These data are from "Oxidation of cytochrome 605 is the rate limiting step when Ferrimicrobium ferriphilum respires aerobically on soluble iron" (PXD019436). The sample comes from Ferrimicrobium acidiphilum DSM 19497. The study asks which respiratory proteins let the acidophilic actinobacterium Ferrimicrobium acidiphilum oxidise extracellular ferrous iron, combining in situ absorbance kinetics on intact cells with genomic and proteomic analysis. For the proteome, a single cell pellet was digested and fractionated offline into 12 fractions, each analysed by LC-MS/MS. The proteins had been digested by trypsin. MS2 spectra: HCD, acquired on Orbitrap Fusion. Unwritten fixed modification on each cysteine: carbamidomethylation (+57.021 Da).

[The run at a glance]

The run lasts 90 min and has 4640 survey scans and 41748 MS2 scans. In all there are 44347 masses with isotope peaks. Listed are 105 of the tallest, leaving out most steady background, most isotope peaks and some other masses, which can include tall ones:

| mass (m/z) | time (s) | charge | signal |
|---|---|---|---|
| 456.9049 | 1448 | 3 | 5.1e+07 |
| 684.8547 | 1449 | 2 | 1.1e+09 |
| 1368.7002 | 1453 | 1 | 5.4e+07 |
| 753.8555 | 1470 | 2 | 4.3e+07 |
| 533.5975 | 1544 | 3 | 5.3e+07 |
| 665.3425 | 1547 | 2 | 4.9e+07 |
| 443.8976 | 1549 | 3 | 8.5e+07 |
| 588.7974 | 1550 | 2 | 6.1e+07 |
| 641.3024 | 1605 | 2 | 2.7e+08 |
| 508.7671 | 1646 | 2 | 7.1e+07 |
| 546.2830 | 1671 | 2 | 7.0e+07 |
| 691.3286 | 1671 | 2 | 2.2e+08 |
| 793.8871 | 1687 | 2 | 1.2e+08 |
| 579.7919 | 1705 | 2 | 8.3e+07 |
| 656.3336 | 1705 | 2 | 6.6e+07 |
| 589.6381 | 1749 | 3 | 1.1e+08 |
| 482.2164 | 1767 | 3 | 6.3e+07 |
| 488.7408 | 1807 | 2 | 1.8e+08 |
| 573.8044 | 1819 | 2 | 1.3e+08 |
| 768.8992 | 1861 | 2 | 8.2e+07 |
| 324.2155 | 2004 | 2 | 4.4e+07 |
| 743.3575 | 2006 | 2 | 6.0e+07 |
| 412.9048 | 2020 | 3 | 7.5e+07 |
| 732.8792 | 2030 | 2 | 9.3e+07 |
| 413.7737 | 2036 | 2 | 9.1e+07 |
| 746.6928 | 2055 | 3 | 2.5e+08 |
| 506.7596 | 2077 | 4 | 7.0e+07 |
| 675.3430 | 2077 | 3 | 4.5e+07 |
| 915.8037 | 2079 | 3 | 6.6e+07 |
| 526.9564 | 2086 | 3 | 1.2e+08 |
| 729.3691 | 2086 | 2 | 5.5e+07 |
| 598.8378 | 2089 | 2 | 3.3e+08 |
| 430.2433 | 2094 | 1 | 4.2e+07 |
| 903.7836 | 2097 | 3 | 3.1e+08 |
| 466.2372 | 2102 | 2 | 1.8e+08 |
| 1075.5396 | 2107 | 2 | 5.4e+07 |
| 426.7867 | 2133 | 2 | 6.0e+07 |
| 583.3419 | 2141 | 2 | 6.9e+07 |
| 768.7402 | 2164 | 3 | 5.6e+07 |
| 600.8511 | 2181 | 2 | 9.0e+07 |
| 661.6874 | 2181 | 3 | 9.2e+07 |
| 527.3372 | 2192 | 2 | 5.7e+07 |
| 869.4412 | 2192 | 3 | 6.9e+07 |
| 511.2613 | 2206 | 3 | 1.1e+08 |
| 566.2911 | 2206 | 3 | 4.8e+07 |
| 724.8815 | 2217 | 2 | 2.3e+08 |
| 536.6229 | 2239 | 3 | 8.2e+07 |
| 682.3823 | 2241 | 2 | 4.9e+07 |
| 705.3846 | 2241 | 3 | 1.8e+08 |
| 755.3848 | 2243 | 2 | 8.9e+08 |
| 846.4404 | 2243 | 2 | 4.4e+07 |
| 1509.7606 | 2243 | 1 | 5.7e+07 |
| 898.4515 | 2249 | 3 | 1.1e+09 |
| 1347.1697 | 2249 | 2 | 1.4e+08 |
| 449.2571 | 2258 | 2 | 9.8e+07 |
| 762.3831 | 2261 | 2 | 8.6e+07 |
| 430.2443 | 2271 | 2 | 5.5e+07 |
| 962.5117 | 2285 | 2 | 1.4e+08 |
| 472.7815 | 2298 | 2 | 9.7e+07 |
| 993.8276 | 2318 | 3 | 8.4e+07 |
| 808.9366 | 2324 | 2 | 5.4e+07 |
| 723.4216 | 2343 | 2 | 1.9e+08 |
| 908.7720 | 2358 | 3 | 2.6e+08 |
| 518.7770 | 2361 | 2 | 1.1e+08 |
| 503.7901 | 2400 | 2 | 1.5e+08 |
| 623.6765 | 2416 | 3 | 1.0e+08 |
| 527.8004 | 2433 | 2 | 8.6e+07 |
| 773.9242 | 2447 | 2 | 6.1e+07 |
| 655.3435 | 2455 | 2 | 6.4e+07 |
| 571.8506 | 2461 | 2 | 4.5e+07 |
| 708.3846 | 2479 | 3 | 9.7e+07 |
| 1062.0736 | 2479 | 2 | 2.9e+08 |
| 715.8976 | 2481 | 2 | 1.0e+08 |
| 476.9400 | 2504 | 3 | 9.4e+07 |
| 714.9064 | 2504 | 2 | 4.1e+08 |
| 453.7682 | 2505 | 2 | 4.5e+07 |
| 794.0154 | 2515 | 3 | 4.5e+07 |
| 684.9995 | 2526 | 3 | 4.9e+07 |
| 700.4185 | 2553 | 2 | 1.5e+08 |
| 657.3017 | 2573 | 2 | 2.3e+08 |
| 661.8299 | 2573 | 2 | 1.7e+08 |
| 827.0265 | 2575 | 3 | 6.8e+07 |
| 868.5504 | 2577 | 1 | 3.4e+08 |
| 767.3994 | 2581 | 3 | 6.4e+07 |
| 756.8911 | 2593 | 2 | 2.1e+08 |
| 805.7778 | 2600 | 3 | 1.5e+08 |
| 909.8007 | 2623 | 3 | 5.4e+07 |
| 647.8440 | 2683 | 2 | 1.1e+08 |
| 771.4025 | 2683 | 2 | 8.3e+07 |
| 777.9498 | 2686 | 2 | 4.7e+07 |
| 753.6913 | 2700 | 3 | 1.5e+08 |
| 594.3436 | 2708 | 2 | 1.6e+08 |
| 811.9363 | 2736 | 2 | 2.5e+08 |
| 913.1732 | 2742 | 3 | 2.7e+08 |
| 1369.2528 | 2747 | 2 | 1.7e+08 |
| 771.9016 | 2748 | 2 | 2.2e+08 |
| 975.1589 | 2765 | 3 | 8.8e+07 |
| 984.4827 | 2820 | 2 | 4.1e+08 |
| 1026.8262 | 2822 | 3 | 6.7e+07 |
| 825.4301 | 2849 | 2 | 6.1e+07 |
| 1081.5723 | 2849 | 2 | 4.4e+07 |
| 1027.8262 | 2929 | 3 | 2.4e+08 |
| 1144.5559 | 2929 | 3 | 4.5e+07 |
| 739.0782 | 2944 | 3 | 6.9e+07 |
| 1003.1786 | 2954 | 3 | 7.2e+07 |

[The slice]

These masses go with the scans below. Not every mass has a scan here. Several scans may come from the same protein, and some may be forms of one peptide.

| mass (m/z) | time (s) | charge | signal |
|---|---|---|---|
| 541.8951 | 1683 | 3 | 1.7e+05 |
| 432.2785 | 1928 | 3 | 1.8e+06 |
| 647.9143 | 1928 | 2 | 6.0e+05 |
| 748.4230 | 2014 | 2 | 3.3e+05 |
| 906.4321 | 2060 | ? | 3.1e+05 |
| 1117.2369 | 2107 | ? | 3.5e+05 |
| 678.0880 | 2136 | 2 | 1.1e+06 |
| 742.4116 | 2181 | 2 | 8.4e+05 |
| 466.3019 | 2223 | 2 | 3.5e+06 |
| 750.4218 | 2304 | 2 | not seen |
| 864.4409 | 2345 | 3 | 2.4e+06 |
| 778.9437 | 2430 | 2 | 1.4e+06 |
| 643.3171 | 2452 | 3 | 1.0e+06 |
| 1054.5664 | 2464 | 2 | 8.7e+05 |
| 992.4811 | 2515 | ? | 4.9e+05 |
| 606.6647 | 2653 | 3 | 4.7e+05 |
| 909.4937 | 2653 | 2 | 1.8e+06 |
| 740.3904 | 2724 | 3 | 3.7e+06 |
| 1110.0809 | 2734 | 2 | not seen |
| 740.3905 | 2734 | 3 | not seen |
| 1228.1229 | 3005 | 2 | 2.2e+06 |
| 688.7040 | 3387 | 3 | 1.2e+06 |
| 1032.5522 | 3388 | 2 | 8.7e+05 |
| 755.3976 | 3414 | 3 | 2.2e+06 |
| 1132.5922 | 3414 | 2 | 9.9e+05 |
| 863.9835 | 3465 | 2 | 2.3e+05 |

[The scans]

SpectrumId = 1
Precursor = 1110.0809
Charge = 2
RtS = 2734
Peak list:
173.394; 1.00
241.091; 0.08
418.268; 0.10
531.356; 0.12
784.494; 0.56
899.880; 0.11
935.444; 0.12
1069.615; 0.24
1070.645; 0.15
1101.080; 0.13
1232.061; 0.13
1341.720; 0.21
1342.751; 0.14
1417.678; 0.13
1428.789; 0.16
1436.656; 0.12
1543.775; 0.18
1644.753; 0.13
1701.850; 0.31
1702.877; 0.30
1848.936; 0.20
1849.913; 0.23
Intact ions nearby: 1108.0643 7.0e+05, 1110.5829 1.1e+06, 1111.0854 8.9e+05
Call: VATVFGTDSGSQGDLPGVLASLK
Estimated probability: 90%
Not ruled out: -
Protein: Receptor family ligand binding region (FEAC_17160, A0A0D8FU55)
Peaks accounted for: 784.494 = y(8)+; 1701.850 = y(18)+; 1069.615 = y(11)+; 1341.720 = y(14)+; 1848.936 = y(19)+; 1543.775 = y(16)+; 1428.789 = y(15)+; 1101.080 = precursor-H2O++; 1417.678 = b(15)-H2O+; 935.444 = b(10)+; 531.356 = y(5)+; 418.268 = y(4)+

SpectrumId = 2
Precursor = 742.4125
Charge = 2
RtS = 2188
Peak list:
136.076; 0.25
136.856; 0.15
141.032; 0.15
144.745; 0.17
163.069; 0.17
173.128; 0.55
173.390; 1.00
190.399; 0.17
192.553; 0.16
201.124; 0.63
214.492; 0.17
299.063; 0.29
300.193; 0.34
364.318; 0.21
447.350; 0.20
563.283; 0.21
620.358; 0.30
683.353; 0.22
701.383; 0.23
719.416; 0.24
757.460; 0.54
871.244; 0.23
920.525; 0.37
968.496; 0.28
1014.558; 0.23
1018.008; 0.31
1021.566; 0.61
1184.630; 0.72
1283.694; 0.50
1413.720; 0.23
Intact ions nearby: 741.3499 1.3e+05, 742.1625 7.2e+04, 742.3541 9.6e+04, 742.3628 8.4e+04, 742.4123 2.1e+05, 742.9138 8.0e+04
Call: TVVYTYAQGVAALK
Estimated probability: 90%
Not ruled out: -
Protein: Receptor family ligand binding region (FEAC_17160, A0A0D8FU55)
Peaks accounted for: 1184.630 = y(11)+; 201.124 = b(2)+; 1021.566 = y(10)+; 173.128 = a(2)+; 757.460 = y(8)+; 1283.694 = y(12)+; 920.525 = y(9)+; 300.193 = b(3)+; 136.076 = Imm-Y

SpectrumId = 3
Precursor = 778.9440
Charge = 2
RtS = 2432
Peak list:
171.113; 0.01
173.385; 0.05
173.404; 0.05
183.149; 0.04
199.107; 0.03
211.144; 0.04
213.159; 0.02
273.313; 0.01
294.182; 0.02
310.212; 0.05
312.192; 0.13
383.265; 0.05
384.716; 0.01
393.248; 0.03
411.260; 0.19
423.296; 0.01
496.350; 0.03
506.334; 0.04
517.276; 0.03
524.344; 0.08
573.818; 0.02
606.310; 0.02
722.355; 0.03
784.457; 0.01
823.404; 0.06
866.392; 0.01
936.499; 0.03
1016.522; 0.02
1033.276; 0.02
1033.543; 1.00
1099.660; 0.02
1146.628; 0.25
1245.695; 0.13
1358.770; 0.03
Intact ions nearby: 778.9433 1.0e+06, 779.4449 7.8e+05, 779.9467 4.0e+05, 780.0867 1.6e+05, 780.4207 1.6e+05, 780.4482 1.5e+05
Call: TPIVLPITTGGNFAR
Estimated probability: 99%
Not ruled out: -
Protein: mRNA interferase (pemK, A0A0D8FUH8)
Peaks accounted for: 1033.543 = y(10)+; 1146.628 = y(11)+; 411.260 = b(4)+; 1245.695 = y(12)+; 312.192 = b(3)+; 524.344 = b(5)+; 823.404 = y(8)+; 383.265 = a(4)+; 310.212 = internal PIV; 506.334 = b(5)-H2O+; 211.144 = internal PI; 183.149 = internal PI-CO; 496.350 = a(5)+; 936.499 = y(9)+; 1358.770 = y(13)+; 199.107 = b(2)+; 722.355 = y(7)+; 517.276 = y(10)++; 393.248 = b(4)-H2O+; 573.818 = y(11)++; 1016.522 = y(10)-NH3+; 213.159 = internal IV; 294.182 = b(3)-H2O+; 171.113 = a(2)+; 423.296 = internal PIVL

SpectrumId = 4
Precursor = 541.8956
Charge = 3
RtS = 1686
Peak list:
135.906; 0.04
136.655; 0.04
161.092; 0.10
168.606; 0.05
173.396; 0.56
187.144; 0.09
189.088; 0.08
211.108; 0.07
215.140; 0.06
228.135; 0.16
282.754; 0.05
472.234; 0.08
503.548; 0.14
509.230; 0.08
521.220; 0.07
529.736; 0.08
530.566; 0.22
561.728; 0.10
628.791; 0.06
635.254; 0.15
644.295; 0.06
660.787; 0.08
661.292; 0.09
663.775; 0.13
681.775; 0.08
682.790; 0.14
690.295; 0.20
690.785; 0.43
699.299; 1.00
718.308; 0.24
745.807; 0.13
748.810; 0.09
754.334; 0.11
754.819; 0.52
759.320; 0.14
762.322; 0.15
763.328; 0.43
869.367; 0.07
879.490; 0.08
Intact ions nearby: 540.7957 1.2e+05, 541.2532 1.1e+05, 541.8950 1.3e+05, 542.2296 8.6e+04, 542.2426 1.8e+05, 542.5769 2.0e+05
Call: TSDFDDALDAM(+15.99)HNR
Estimated probability: 90%
Not ruled out: -
Protein: Glycogen synthase (FEAC_00820, A0A0D8FXZ3)
Peaks accounted for: 718.308 = y(12)++; 759.320 = y(6)+; 161.092 = a(2)+; 661.292 = y(11)++ M+1; 189.088 = b(2)+; 529.736 = y(9)++; 660.787 = y(11)++; 521.220 = y(9)-NH3++; 628.791 = y(11)-CH4SO++; 644.295 = y(5)+

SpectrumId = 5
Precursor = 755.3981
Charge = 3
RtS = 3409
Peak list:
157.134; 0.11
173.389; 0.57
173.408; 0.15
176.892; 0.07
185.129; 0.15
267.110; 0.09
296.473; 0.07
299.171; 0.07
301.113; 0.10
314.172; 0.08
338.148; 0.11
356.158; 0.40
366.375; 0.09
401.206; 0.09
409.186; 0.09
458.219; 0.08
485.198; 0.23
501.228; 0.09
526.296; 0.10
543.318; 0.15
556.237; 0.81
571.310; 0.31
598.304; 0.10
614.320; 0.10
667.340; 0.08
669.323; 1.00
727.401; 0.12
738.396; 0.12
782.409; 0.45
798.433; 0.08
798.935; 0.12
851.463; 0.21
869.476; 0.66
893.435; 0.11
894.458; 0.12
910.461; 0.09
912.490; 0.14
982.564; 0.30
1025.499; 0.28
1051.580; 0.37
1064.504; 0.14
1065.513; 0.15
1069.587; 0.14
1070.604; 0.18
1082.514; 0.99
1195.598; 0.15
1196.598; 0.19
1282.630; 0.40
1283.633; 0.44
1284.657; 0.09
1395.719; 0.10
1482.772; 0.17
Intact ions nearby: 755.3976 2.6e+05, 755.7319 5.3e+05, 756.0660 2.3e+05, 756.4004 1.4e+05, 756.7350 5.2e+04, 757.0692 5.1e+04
Call: LAESGIGQLLSLGDQILAEHAQ(+0.98)
Estimated probability: 85%
Not ruled out: -
Protein: Ribonuclease PH (rph, A0A0D8FXU6)
Peaks accounted for: 669.323 = y(6)+; 1082.514 = y(10)+; 556.237 = y(5)+; 869.476 = b(9)+; 782.409 = y(7)+; 1283.633 = y(12)+ M+1; 356.158 = y(3)+; 1282.630 = y(12)+; 1051.580 = b(11)-H2O+; 571.310 = b(6)+; 982.564 = b(10)+; 1025.499 = y(9)+; 485.198 = y(4)+; 851.463 = b(9)-H2O+; 1196.598 = y(11)+ M+1; 1482.772 = b(15)+; 1195.598 = y(11)+; 1065.513 = y(10)-H2O+ M+1; 185.129 = b(2)+; 543.318 = a(6)+; 1064.504 = y(10)-H2O+; 1069.587 = b(11)+; 338.148 = y(3)-H2O+; 157.134 = a(2)+; 893.435 = y(8)-NH3+; 1395.719 = y(13)+; 301.113 = internal GDQ; 598.304 = y(11)++; 401.206 = b(4)+; 267.110 = internal EH; 409.186 = internal AEHA; 910.461 = y(8)+; 458.219 = b(5)+; 314.172 = b(3)+; 299.171 = internal IGQ

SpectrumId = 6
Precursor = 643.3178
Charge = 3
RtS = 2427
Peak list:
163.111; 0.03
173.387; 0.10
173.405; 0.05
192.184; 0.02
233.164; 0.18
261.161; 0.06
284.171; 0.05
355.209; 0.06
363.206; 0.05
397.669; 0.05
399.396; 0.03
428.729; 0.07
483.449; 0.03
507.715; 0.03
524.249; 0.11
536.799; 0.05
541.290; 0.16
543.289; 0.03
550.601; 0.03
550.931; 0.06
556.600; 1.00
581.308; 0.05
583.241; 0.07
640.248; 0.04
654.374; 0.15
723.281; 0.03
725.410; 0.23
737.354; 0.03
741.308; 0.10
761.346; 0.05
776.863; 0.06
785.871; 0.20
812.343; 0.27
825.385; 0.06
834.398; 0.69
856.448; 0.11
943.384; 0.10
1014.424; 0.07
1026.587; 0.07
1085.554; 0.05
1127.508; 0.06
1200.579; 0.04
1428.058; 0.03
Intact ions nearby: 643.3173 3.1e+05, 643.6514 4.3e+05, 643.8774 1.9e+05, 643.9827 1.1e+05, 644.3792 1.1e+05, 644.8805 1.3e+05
Call: LFPPDSAN(+0.98)GTAMALWAHK
Estimated probability: 98%
Not ruled out: -
Protein: Receptor family ligand binding region (FEAC_17160, A0A0D8FU55)
Peaks accounted for: 556.600 = y(16)+++; 834.398 = y(16)++; 725.410 = y(6)+; 785.871 = y(15)++; 233.164 = a(2)+; 541.290 = y(4)+; 654.374 = y(5)+; 856.448 = y(7)+; 524.249 = y(15)+++; 428.729 = y(7)++; 825.385 = b(8)-H2O+; 261.161 = b(2)+; 355.209 = y(3)+; 776.863 = y(15)-H2O++; 284.171 = y(2)+; 1085.554 = y(10)+; 363.206 = y(6)++; 1200.579 = y(11)+; 543.289 = y(10)++; 737.354 = y(14)++

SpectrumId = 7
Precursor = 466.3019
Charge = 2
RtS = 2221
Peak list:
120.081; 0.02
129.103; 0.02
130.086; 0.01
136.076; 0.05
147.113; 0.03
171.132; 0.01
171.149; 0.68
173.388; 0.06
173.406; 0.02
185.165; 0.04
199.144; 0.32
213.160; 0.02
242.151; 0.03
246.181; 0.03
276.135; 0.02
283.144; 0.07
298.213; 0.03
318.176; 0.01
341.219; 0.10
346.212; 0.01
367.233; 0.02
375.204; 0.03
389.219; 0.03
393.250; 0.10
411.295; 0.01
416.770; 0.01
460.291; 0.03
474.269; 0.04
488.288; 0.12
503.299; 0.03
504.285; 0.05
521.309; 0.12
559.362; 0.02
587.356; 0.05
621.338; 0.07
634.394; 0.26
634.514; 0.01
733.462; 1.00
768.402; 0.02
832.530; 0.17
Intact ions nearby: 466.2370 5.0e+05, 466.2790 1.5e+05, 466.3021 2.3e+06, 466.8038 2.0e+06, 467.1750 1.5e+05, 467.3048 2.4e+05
Call: VVVIQFVK
Estimated probability: 99%
Not ruled out: -
Protein: Cob(I)yrinic acid a,c-diamide adenosyltransferase (cobO, A0A0D8FXZ1)
Peaks accounted for: 733.462 = y(6)+; 171.149 = a(2)+; 199.144 = b(2)+; 634.394 = y(5)+; 832.530 = y(7)+; 521.309 = y(4)+; 488.288 = internal VIQF; 393.250 = y(3)+; 341.219 = internal VIQ; 504.285 = y(4)-NH3+; 185.165 = internal VI-CO; 298.213 = b(3)+; 147.113 = y(1)+; 503.299 = y(4)-H2O+; 389.219 = internal IQF; 375.204 = internal QFV; 246.181 = y(2)+; 242.151 = internal IQ; 120.081 = Imm-F; 276.135 = internal QF; 213.160 = internal VI; 367.233 = y(6)++; 129.103 = y(1)-H2O+; 416.770 = y(7)++; 130.086 = y(1)-NH3+; 411.295 = b(4)+

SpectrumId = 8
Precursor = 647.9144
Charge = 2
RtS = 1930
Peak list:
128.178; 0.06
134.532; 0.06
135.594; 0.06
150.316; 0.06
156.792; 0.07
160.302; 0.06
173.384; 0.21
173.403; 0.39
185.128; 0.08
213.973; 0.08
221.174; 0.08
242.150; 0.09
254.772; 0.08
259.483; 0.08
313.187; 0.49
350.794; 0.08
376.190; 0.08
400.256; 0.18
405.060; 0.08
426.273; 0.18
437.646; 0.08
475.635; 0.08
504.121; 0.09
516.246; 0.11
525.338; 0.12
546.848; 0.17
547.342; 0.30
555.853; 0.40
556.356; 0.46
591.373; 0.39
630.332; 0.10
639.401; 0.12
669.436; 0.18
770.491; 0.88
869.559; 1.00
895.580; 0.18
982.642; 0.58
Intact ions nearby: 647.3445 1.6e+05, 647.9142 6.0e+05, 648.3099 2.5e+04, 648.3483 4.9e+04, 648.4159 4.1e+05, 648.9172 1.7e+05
Call: LAQLVTIRPGVK
Estimated probability: 99%
Not ruled out: -
Protein: HicB-like antitoxin of toxin-antitoxin system domain-containing protein (FEAC_13930, A0A0D8FUV5)
Peaks accounted for: 869.559 = y(8)+; 770.491 = y(7)+; 982.642 = y(9)+; 313.187 = b(3)+; 556.356 = y(5)+; 555.853 = y(10)++; 591.373 = y(11)++; 547.342 = y(10)-NH3++; 426.273 = b(4)+; 895.580 = b(8)+; 400.256 = y(4)+; 669.436 = y(6)+; 546.848 = y(10)-H2O++; 525.338 = b(5)+; 639.401 = precursor-NH3++; 242.150 = internal QL; 185.128 = b(2)+

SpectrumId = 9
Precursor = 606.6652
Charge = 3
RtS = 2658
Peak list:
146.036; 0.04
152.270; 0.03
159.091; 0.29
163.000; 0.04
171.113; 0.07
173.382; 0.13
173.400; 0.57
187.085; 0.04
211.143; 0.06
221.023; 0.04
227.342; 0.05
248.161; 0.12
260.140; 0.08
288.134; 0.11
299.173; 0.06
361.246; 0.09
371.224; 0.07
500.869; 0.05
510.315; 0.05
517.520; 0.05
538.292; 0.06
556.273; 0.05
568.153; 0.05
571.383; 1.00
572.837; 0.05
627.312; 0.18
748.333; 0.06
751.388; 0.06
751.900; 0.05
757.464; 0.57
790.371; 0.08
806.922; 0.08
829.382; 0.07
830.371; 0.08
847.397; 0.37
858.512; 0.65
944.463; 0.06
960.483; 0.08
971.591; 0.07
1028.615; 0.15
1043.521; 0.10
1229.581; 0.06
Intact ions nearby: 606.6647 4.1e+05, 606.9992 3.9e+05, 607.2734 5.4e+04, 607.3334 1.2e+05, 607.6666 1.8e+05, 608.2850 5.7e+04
Call: VAQQEAYGLTWPLITK
Estimated probability: 99%
Not ruled out: -
Protein: Tyrosine--tRNA ligase (tyrS1, A0A0D8FRA5)
Peaks accounted for: 571.383 = y(5)+; 858.512 = y(7)+; 757.464 = y(6)+; 847.397 = b(8)+; 159.091 = Imm-W; 627.312 = b(6)+; 1028.615 = y(9)+; 248.161 = y(2)+; 288.134 = internal TW; 1043.521 = b(10)-H2O+; 361.246 = y(3)+; 830.371 = b(8)-NH3+; 960.483 = b(9)+; 260.140 = internal TW-CO; 790.371 = b(7)+; 171.113 = b(2)+; 829.382 = b(8)-H2O+; 971.591 = y(8)+; 299.173 = b(3)+; 211.143 = internal PL; 751.900 = y(13)-NH3++; 556.273 = b(5)+

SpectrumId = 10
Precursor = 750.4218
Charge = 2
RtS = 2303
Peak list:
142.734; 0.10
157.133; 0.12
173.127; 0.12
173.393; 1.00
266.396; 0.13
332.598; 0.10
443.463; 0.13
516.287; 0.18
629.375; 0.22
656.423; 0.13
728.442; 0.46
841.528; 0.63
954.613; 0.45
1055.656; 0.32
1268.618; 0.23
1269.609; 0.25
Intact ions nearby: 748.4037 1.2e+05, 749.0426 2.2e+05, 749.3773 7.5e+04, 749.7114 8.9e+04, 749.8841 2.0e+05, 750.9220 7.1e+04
Call: AMNQTIIVLVNQR
Estimated probability: 99%
Not ruled out: -
Protein: Small ribosomal subunit protein uS17 (rpsQ, A0A0D8FX53)
Peaks accounted for: 841.528 = y(7)+; 728.442 = y(6)+; 954.613 = y(8)+; 1055.656 = y(9)+; 629.375 = y(5)+; 516.287 = y(4)+

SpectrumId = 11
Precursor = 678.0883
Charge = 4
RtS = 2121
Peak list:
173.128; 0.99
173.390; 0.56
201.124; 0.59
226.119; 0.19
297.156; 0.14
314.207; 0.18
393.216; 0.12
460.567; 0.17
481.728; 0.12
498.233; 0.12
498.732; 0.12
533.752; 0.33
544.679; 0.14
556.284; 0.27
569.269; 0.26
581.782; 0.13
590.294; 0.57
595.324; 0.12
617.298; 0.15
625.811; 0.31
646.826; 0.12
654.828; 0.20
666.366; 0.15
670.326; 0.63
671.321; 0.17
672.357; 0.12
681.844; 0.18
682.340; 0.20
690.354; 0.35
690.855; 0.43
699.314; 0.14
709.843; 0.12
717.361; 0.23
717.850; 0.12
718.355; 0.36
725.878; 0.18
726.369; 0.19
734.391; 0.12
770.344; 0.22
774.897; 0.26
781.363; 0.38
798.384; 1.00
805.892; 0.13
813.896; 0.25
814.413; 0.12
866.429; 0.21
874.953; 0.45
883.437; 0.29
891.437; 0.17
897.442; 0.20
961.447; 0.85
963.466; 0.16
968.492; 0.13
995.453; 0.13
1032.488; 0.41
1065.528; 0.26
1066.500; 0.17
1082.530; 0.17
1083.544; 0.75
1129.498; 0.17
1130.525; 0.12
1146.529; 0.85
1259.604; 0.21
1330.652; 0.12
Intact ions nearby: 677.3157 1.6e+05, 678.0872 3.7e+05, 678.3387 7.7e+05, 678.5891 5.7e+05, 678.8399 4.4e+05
Call: no reliable match

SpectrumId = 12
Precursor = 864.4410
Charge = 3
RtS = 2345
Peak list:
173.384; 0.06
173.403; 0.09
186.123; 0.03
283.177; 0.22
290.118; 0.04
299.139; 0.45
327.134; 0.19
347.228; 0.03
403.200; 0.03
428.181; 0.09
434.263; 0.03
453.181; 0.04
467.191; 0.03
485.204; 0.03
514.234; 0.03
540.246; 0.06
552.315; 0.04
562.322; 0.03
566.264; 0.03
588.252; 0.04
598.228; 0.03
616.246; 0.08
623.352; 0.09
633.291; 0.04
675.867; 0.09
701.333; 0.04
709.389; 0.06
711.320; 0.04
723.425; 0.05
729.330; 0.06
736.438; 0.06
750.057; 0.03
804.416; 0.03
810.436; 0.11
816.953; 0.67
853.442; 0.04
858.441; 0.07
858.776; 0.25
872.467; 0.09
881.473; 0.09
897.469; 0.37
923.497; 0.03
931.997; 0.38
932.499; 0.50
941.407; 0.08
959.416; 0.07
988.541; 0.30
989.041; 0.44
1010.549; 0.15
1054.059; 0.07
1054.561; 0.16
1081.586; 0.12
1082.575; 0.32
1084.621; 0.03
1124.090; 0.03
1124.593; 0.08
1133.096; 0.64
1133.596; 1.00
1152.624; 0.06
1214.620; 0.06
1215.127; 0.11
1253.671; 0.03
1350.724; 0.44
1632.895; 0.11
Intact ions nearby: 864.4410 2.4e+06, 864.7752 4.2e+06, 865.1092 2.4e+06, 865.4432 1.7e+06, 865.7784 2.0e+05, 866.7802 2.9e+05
Call: YYTGMITEPGKPTAAISTFQSSLK
Estimated probability: 99%
Not ruled out: -
Protein: Receptor family ligand binding region (FEAC_17160, A0A0D8FU55)
Peaks accounted for: 1133.596 = y(22)++ M+1; 816.953 = y(16)++; 1133.096 = y(22)++; 932.499 = y(18)++ M+1; 299.139 = a(2)+; 1350.724 = y(13)+; 989.041 = y(19)++ M+1; 931.997 = y(18)++; 897.469 = y(8)+; 1082.575 = y(21)++; 988.541 = y(19)++; 858.776 = precursor-NH3+++; 283.177 = internal PGK; 327.134 = b(2)+; 1054.561 = y(20)++ M+1; 1010.549 = y(9)+; 1081.586 = y(10)+; 1215.127 = y(23)++ M+1; 1632.895 = y(16)+; 810.436 = y(7)+; 881.473 = y(17)++; 872.467 = y(17)-H2O++; 675.867 = y(13)++; 428.181 = b(3)+; 941.407 = b(8)-H2O+; 1124.593 = y(22)-NH3++; 616.246 = b(5)+; 1054.059 = y(20)++; 858.441 = precursor-H2O+++; 959.416 = b(8)+; 729.330 = b(6)+; 1152.624 = y(11)+; 709.389 = y(6)+; 1214.620 = y(23)++; 711.320 = b(6)-H2O+; 290.118 = internal TGM; 588.252 = a(5)+; 701.333 = a(6)+; 453.181 = internal YTGM; 552.315 = internal PGKPTA; 467.191 = b(4)-H2O+; 1124.090 = y(22)-H2O++; 434.263 = y(4)+; 562.322 = y(5)+; 403.200 = internal TGMI; 186.123 = internal GK; 1253.671 = y(12)+; 347.228 = y(3)+; 598.228 = b(5)-H2O+; 485.204 = b(4)+

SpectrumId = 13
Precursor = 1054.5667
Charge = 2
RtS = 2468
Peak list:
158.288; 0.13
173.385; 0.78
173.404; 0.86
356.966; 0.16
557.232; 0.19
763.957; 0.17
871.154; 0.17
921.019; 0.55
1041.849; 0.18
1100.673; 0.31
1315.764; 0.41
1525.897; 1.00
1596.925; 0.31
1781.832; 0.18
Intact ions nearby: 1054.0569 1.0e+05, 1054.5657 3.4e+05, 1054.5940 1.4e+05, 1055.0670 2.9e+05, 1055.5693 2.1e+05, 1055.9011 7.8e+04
Call: SSSSYAPISQGLITSAAIGAVK
Estimated probability: 60%
Not ruled out: -
Protein: Receptor family ligand binding region (FEAC_17160, A0A0D8FU55), if the peptide is right
Peaks accounted for: 1525.897 = y(16)+; 1315.764 = y(14)+; 1596.925 = y(17)+; 1100.673 = y(12)+

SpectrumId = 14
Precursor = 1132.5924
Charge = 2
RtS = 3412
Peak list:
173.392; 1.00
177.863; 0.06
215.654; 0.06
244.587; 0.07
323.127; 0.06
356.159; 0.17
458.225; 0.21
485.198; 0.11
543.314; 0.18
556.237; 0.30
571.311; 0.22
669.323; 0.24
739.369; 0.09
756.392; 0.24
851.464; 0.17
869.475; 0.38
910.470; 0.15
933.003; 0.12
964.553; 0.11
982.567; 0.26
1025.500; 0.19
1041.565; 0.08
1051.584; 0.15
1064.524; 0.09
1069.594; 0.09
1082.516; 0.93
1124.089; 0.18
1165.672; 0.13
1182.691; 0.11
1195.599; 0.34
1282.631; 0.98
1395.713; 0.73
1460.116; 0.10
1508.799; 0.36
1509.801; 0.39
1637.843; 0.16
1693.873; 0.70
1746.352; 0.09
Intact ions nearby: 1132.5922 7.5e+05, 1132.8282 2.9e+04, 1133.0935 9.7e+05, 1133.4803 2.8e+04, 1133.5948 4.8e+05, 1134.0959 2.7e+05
Same neutral mass as scan 5, at another charge and at about the same time. Recurring here: scan 5's y(5)+, y(6)+, y(8)+, y(9)+, y(10)+, y(11)+, y(12)+ and y(13)+.
Call: LAESGIGQLLSLGDQILAEHAQ(+0.98)
Estimated probability: 70%
Not ruled out: -
Protein: Ribonuclease PH (rph, A0A0D8FXU6), if the peptide is right
Peaks accounted for: 1282.631 = y(12)+; 1082.516 = y(10)+; 1395.713 = y(13)+; 1693.873 = y(16)+; 1509.801 = y(14)+ M+1; 869.475 = b(9)+; 1508.799 = y(14)+; 1195.599 = y(11)+; 556.237 = y(5)+; 982.567 = b(10)+; 669.323 = y(6)+; 756.392 = b(8)+; 571.311 = b(6)+; 458.225 = b(5)+; 1025.500 = y(9)+; 1124.089 = precursor-NH3++; 543.314 = a(6)+; 356.159 = y(3)+; 851.464 = b(9)-H2O+; 910.470 = y(8)+; 1051.584 = b(11)-H2O+; 485.198 = y(4)+; 1182.691 = b(12)+; 964.553 = b(10)-H2O+; 1069.594 = b(11)+; 739.369 = b(8)-NH3+

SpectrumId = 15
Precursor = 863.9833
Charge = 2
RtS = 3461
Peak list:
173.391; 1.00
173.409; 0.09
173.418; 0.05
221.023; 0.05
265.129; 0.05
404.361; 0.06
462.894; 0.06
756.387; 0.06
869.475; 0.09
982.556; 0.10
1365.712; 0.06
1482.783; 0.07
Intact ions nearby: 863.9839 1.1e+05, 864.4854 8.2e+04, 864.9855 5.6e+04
Compared with scan 5, this peptide measures about 537.22 Da lighter. Shared peaks include scan 5's b(9)+, b(10)+ and b(15)+.
Call: LAESGIGQLLSLGDQIL
Estimated probability: 90%
Not ruled out: -
Protein: Ribonuclease PH (rph, A0A0D8FXU6)
Peaks accounted for: 982.556 = b(10)+; 869.475 = b(9)+; 1482.783 = b(15)+; 756.387 = b(8)+

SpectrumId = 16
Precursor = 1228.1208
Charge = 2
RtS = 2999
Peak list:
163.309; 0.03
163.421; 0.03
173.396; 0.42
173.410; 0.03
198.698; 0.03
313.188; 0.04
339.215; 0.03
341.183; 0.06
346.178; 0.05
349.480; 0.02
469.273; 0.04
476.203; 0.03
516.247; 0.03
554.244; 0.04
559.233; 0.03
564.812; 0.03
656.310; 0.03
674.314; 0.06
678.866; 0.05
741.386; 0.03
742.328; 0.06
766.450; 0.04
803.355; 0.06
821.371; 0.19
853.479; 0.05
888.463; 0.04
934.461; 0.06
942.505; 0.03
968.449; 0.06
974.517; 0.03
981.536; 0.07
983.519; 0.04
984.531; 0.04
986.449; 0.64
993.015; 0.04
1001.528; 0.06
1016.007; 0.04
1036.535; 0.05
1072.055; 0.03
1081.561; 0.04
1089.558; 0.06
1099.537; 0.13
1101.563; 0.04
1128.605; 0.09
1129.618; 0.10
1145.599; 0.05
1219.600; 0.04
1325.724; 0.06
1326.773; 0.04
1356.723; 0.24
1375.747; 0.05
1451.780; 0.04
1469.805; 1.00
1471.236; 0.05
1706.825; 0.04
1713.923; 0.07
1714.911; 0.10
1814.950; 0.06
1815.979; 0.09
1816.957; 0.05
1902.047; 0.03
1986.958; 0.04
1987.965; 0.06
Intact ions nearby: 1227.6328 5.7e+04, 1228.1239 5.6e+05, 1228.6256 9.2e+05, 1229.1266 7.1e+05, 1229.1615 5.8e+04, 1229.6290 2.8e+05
Call: no confident match

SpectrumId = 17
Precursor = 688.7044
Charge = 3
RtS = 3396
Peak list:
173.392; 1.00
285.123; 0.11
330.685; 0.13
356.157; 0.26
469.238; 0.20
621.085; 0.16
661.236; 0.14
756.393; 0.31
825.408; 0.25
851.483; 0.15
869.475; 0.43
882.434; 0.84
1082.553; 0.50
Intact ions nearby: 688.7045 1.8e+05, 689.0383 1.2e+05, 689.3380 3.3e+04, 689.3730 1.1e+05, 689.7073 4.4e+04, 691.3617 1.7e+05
Relative to scan 5, this peptide measures about 200.08 Da lighter. Recurring here: that scan's b(9)+. Shifted by that mass: that scan's y(4)+ to 285.123 (y(2)+ here), y(5)+ to 356.157 (y(3)+ here), y(6)+ to 469.238 (y(4)+ here), y(9)+ to 825.408 (y(7)+ here), y(10)+ to 882.434 (y(8)+ here).
Call: LAESGIGQLLSLGDQILAEH
Estimated probability: 90%
Not ruled out: -
Protein: Ribonuclease PH (rph, A0A0D8FXU6)
Peaks accounted for: 882.434 = y(8)+; 1082.553 = y(10)+; 869.475 = b(9)+; 756.393 = b(8)+; 356.157 = y(3)+; 825.408 = y(7)+; 469.238 = y(4)+; 285.123 = y(2)+

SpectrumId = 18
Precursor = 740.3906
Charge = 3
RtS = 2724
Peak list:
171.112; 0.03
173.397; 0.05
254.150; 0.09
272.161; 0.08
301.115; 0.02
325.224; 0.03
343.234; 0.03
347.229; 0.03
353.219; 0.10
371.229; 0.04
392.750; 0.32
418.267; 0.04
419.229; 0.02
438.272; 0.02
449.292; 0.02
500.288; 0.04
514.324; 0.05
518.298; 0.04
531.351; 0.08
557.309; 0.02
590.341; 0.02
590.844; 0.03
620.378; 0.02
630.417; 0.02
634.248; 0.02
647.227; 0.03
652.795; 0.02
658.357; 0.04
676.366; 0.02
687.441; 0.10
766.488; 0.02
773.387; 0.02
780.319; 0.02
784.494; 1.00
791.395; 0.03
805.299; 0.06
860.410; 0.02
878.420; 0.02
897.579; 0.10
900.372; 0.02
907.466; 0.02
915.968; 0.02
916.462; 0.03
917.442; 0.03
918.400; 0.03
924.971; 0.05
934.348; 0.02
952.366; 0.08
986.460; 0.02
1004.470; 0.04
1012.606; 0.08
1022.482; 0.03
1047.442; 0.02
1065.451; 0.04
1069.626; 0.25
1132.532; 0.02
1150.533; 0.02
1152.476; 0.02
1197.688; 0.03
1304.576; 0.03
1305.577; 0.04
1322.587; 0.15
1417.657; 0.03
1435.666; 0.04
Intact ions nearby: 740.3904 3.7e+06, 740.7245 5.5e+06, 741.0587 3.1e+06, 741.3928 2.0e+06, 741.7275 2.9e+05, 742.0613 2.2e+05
Same neutral mass as scan 1, at another charge and at about the same time. Recurring here: scan 1's y(4)+, y(5)+, y(8)+ and y(11)+.
Call: VATVFGTDSGSQGDLPGVLASLK
Estimated probability: 99%
Not ruled out: -
Protein: Receptor family ligand binding region (FEAC_17160, A0A0D8FU55)
Peaks accounted for: 784.494 = y(8)+; 392.750 = y(8)++; 1069.626 = y(11)+; 1322.587 = b(14)+; 897.579 = y(9)+; 353.219 = b(4)-H2O+; 687.441 = y(7)+; 254.150 = b(3)-H2O+; 1012.606 = y(10)+; 531.351 = y(5)+; 272.161 = b(3)+; 514.324 = y(5)-NH3+; 924.971 = y(19)++; 418.267 = y(4)+; 371.229 = b(4)+; 518.298 = b(5)+; 1305.577 = b(14)-H2O+ M+1; 1004.470 = b(11)-H2O+; 500.288 = b(5)-H2O+; 658.357 = b(7)-H2O+; 1435.666 = b(15)+; 1304.576 = b(14)-H2O+; 347.229 = y(3)+; 171.112 = b(2)+; 917.442 = b(10)-H2O+; 916.462 = y(19)-NH3++; 791.395 = b(8)+; 1417.657 = b(15)-H2O+; 590.844 = y(12)-H2O++ M+1; 1197.688 = y(12)+; 343.234 = a(4)+; 1022.482 = b(11)+; 590.341 = y(12)-H2O++; 419.229 = internal ATVF; 449.292 = y(9)++; 676.366 = b(7)+; 1150.533 = b(12)+; 438.272 = internal PGVLA; 1132.532 = b(12)-H2O+; 766.488 = y(8)-H2O+; 860.410 = b(9)-H2O+; 915.968 = y(19)-H2O++; 301.115 = internal QGD; 773.387 = b(8)-H2O+; 557.309 = b(6)-H2O+; 630.417 = y(6)+; 878.420 = b(9)+

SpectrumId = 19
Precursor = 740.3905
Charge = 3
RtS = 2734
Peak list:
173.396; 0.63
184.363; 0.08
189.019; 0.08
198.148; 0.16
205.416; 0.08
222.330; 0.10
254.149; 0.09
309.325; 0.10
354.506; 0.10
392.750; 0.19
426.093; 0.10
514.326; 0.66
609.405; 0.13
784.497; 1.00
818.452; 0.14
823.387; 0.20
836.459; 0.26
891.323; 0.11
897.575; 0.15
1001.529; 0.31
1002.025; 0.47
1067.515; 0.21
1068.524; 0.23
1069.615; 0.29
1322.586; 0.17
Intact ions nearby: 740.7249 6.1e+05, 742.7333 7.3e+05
Same precursor as scan 18 and at about the same time. The peaks in common include scan 18's b(14)+, y(8)+, y(8)++, y(9)+ and y(11)+.
Call: VATVFGTDSGSQGDLPGVLASLK
Estimated probability: 60%
Not ruled out: -
Protein: Receptor family ligand binding region (FEAC_17160, A0A0D8FU55), if the peptide is right
Peaks accounted for: 784.497 = y(8)+; 514.326 = y(5)-NH3+; 1069.615 = y(11)+; 392.750 = y(8)++; 1322.586 = b(14)+; 897.575 = y(9)+; 254.149 = b(3)-H2O+

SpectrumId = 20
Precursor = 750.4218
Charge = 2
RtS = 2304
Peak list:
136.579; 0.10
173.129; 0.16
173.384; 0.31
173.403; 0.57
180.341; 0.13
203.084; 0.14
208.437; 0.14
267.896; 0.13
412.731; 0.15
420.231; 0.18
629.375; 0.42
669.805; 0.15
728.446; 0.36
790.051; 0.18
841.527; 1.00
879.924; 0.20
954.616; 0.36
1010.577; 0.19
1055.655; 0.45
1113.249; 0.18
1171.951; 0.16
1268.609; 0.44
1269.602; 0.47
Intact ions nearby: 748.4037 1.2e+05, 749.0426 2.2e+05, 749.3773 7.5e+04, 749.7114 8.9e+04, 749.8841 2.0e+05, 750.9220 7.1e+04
Same precursor as scan 10 and at about the same time. The peaks in common include that scan's y(5)+, y(6)+, y(7)+, y(8)+ and y(9)+.
Call: AMNQTIIVLVNQR
Estimated probability: 99%
Not ruled out: -
Protein: Small ribosomal subunit protein uS17 (rpsQ, A0A0D8FX53)
Peaks accounted for: 841.527 = y(7)+; 1055.655 = y(9)+; 629.375 = y(5)+; 728.446 = y(6)+; 954.616 = y(8)+; 203.084 = b(2)+

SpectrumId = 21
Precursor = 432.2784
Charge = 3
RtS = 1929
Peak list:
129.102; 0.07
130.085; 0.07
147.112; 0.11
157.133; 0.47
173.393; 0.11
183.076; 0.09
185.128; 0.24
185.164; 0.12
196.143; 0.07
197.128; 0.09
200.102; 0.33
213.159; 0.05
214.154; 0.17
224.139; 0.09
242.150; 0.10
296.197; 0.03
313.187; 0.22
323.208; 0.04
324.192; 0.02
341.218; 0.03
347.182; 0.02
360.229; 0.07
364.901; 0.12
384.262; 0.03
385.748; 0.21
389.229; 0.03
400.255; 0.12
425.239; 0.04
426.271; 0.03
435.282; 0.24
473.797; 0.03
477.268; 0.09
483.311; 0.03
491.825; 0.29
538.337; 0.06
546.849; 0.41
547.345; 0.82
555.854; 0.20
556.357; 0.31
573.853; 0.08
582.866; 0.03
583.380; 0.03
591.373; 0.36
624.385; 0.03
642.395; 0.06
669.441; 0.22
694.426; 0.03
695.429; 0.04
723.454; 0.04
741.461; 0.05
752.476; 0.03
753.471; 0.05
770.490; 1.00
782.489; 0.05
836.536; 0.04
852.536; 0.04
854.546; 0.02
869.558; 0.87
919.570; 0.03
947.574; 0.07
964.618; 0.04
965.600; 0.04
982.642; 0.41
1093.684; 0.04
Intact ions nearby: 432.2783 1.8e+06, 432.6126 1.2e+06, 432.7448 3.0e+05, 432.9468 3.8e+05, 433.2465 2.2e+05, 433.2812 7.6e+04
Same neutral mass as scan 8, at another charge and at about the same time. Recurring here: scan 8's y(4)+, y(5)+, y(6)+, y(7)+, y(8)+, y(9)+, y(10)++ and y(11)++.
Call: LAQLVTIRPGVK
Estimated probability: 99%
Not ruled out: -
Protein: HicB-like antitoxin of toxin-antitoxin system domain-containing protein (FEAC_13930, A0A0D8FUV5)
Peaks accounted for: 770.490 = y(7)+; 869.558 = y(8)+; 547.345 = y(10)-NH3++; 157.133 = a(2)+; 982.642 = y(9)+; 546.849 = y(10)-H2O++; 591.373 = y(11)++; 200.102 = internal AQ; 556.357 = y(5)+; 491.825 = y(9)++; 435.282 = y(8)++; 185.128 = b(2)+; 669.441 = y(6)+; 313.187 = b(3)+; 385.748 = y(7)++; 555.854 = y(10)++; 214.154 = internal QL-CO; 400.255 = y(4)+; 185.164 = internal LV-CO; 147.112 = y(1)+; 242.150 = internal QL; 130.085 = y(1)-NH3+; 129.102 = y(1)-H2O+; 213.159 = internal LV; 852.536 = y(8)-NH3+; 483.311 = y(9)-NH3++; 752.476 = y(7)-H2O+; 426.271 = b(4)+; 341.218 = internal QLV

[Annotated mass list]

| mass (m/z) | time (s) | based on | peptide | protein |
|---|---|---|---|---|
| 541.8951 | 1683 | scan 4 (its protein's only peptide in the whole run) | TSDFDDALDAM(+15.99)HNR | Glycogen synthase (A0A0D8FXZ3) (rests on one peptide) |
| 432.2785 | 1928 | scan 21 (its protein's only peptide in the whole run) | LAQLVTIRPGVK | HicB-like antitoxin of toxin-antitoxin system domain-containing protein (A0A0D8FUV5) (rests on one peptide) |
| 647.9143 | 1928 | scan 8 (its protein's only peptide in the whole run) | LAQLVTIRPGVK | HicB-like antitoxin of toxin-antitoxin system domain-containing protein (A0A0D8FUV5) (rests on one peptide) |
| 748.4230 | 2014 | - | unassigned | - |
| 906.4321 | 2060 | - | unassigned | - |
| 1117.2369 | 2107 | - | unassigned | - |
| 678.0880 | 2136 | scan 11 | unassigned | - |
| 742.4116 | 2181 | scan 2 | TVVYTYAQGVAALK | Receptor family ligand binding region (A0A0D8FU55) |
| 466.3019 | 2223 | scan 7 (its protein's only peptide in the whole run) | VVVIQFVK | cobO (rests on one peptide) |
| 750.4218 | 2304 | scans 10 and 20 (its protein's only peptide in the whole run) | AMNQTIIVLVNQR | rpsQ (rests on one peptide) |
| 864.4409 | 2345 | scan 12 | YYTGMITEPGKPTAAISTFQSSLK | Receptor family ligand binding region (A0A0D8FU55) |
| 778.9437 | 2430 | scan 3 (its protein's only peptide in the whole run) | TPIVLPITTGGNFAR | pemK (rests on one peptide) |
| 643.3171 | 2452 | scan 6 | LFPPDSAN(+0.98)GTAMALWAHK | Receptor family ligand binding region (A0A0D8FU55) |
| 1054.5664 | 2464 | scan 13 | SSSSYAPISQGLITSAAIGAVK (uncertain) | Receptor family ligand binding region (A0A0D8FU55), if the peptide is right |
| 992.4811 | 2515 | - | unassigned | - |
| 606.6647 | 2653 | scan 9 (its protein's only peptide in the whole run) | VAQQEAYGLTWPLITK | tyrS1 (rests on one peptide) |
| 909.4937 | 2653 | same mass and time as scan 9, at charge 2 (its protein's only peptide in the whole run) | VAQQEAYGLTWPLITK | tyrS1 (rests on one peptide) |
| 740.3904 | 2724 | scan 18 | VATVFGTDSGSQGDLPGVLASLK | Receptor family ligand binding region (A0A0D8FU55) |
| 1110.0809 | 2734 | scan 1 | VATVFGTDSGSQGDLPGVLASLK | Receptor family ligand binding region (A0A0D8FU55) |
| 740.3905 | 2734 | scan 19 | VATVFGTDSGSQGDLPGVLASLK (uncertain) | Receptor family ligand binding region (A0A0D8FU55), if the peptide is right |
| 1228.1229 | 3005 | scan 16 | unassigned | - |
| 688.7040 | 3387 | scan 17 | LAESGIGQLLSLGDQILAEH | rph |
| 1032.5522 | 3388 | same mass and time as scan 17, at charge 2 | LAESGIGQLLSLGDQILAEH | rph |
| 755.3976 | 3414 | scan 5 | LAESGIGQLLSLGDQILAEHAQ(+0.98) | rph |
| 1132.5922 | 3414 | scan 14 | LAESGIGQLLSLGDQILAEHAQ(+0.98) (uncertain) | rph, if the peptide is right |
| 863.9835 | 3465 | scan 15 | LAESGIGQLLSLGDQIL | rph |

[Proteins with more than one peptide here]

- Scans 1, 2, 6, 12 and 18: 4 peptides of Receptor family ligand binding region (FEAC_17160, A0A0D8FU55). These scans cover residues 155-172, 178-200, 286-309 and 368-381 of its 438 residues. Scans 13 and 19 may belong here too.
- Scans 5, 15 and 17: 3 peptides of Ribonuclease PH (rph, A0A0D8FXU6). These scans cover residues 222-243 of its 243 residues. Scan 14 may belong here too.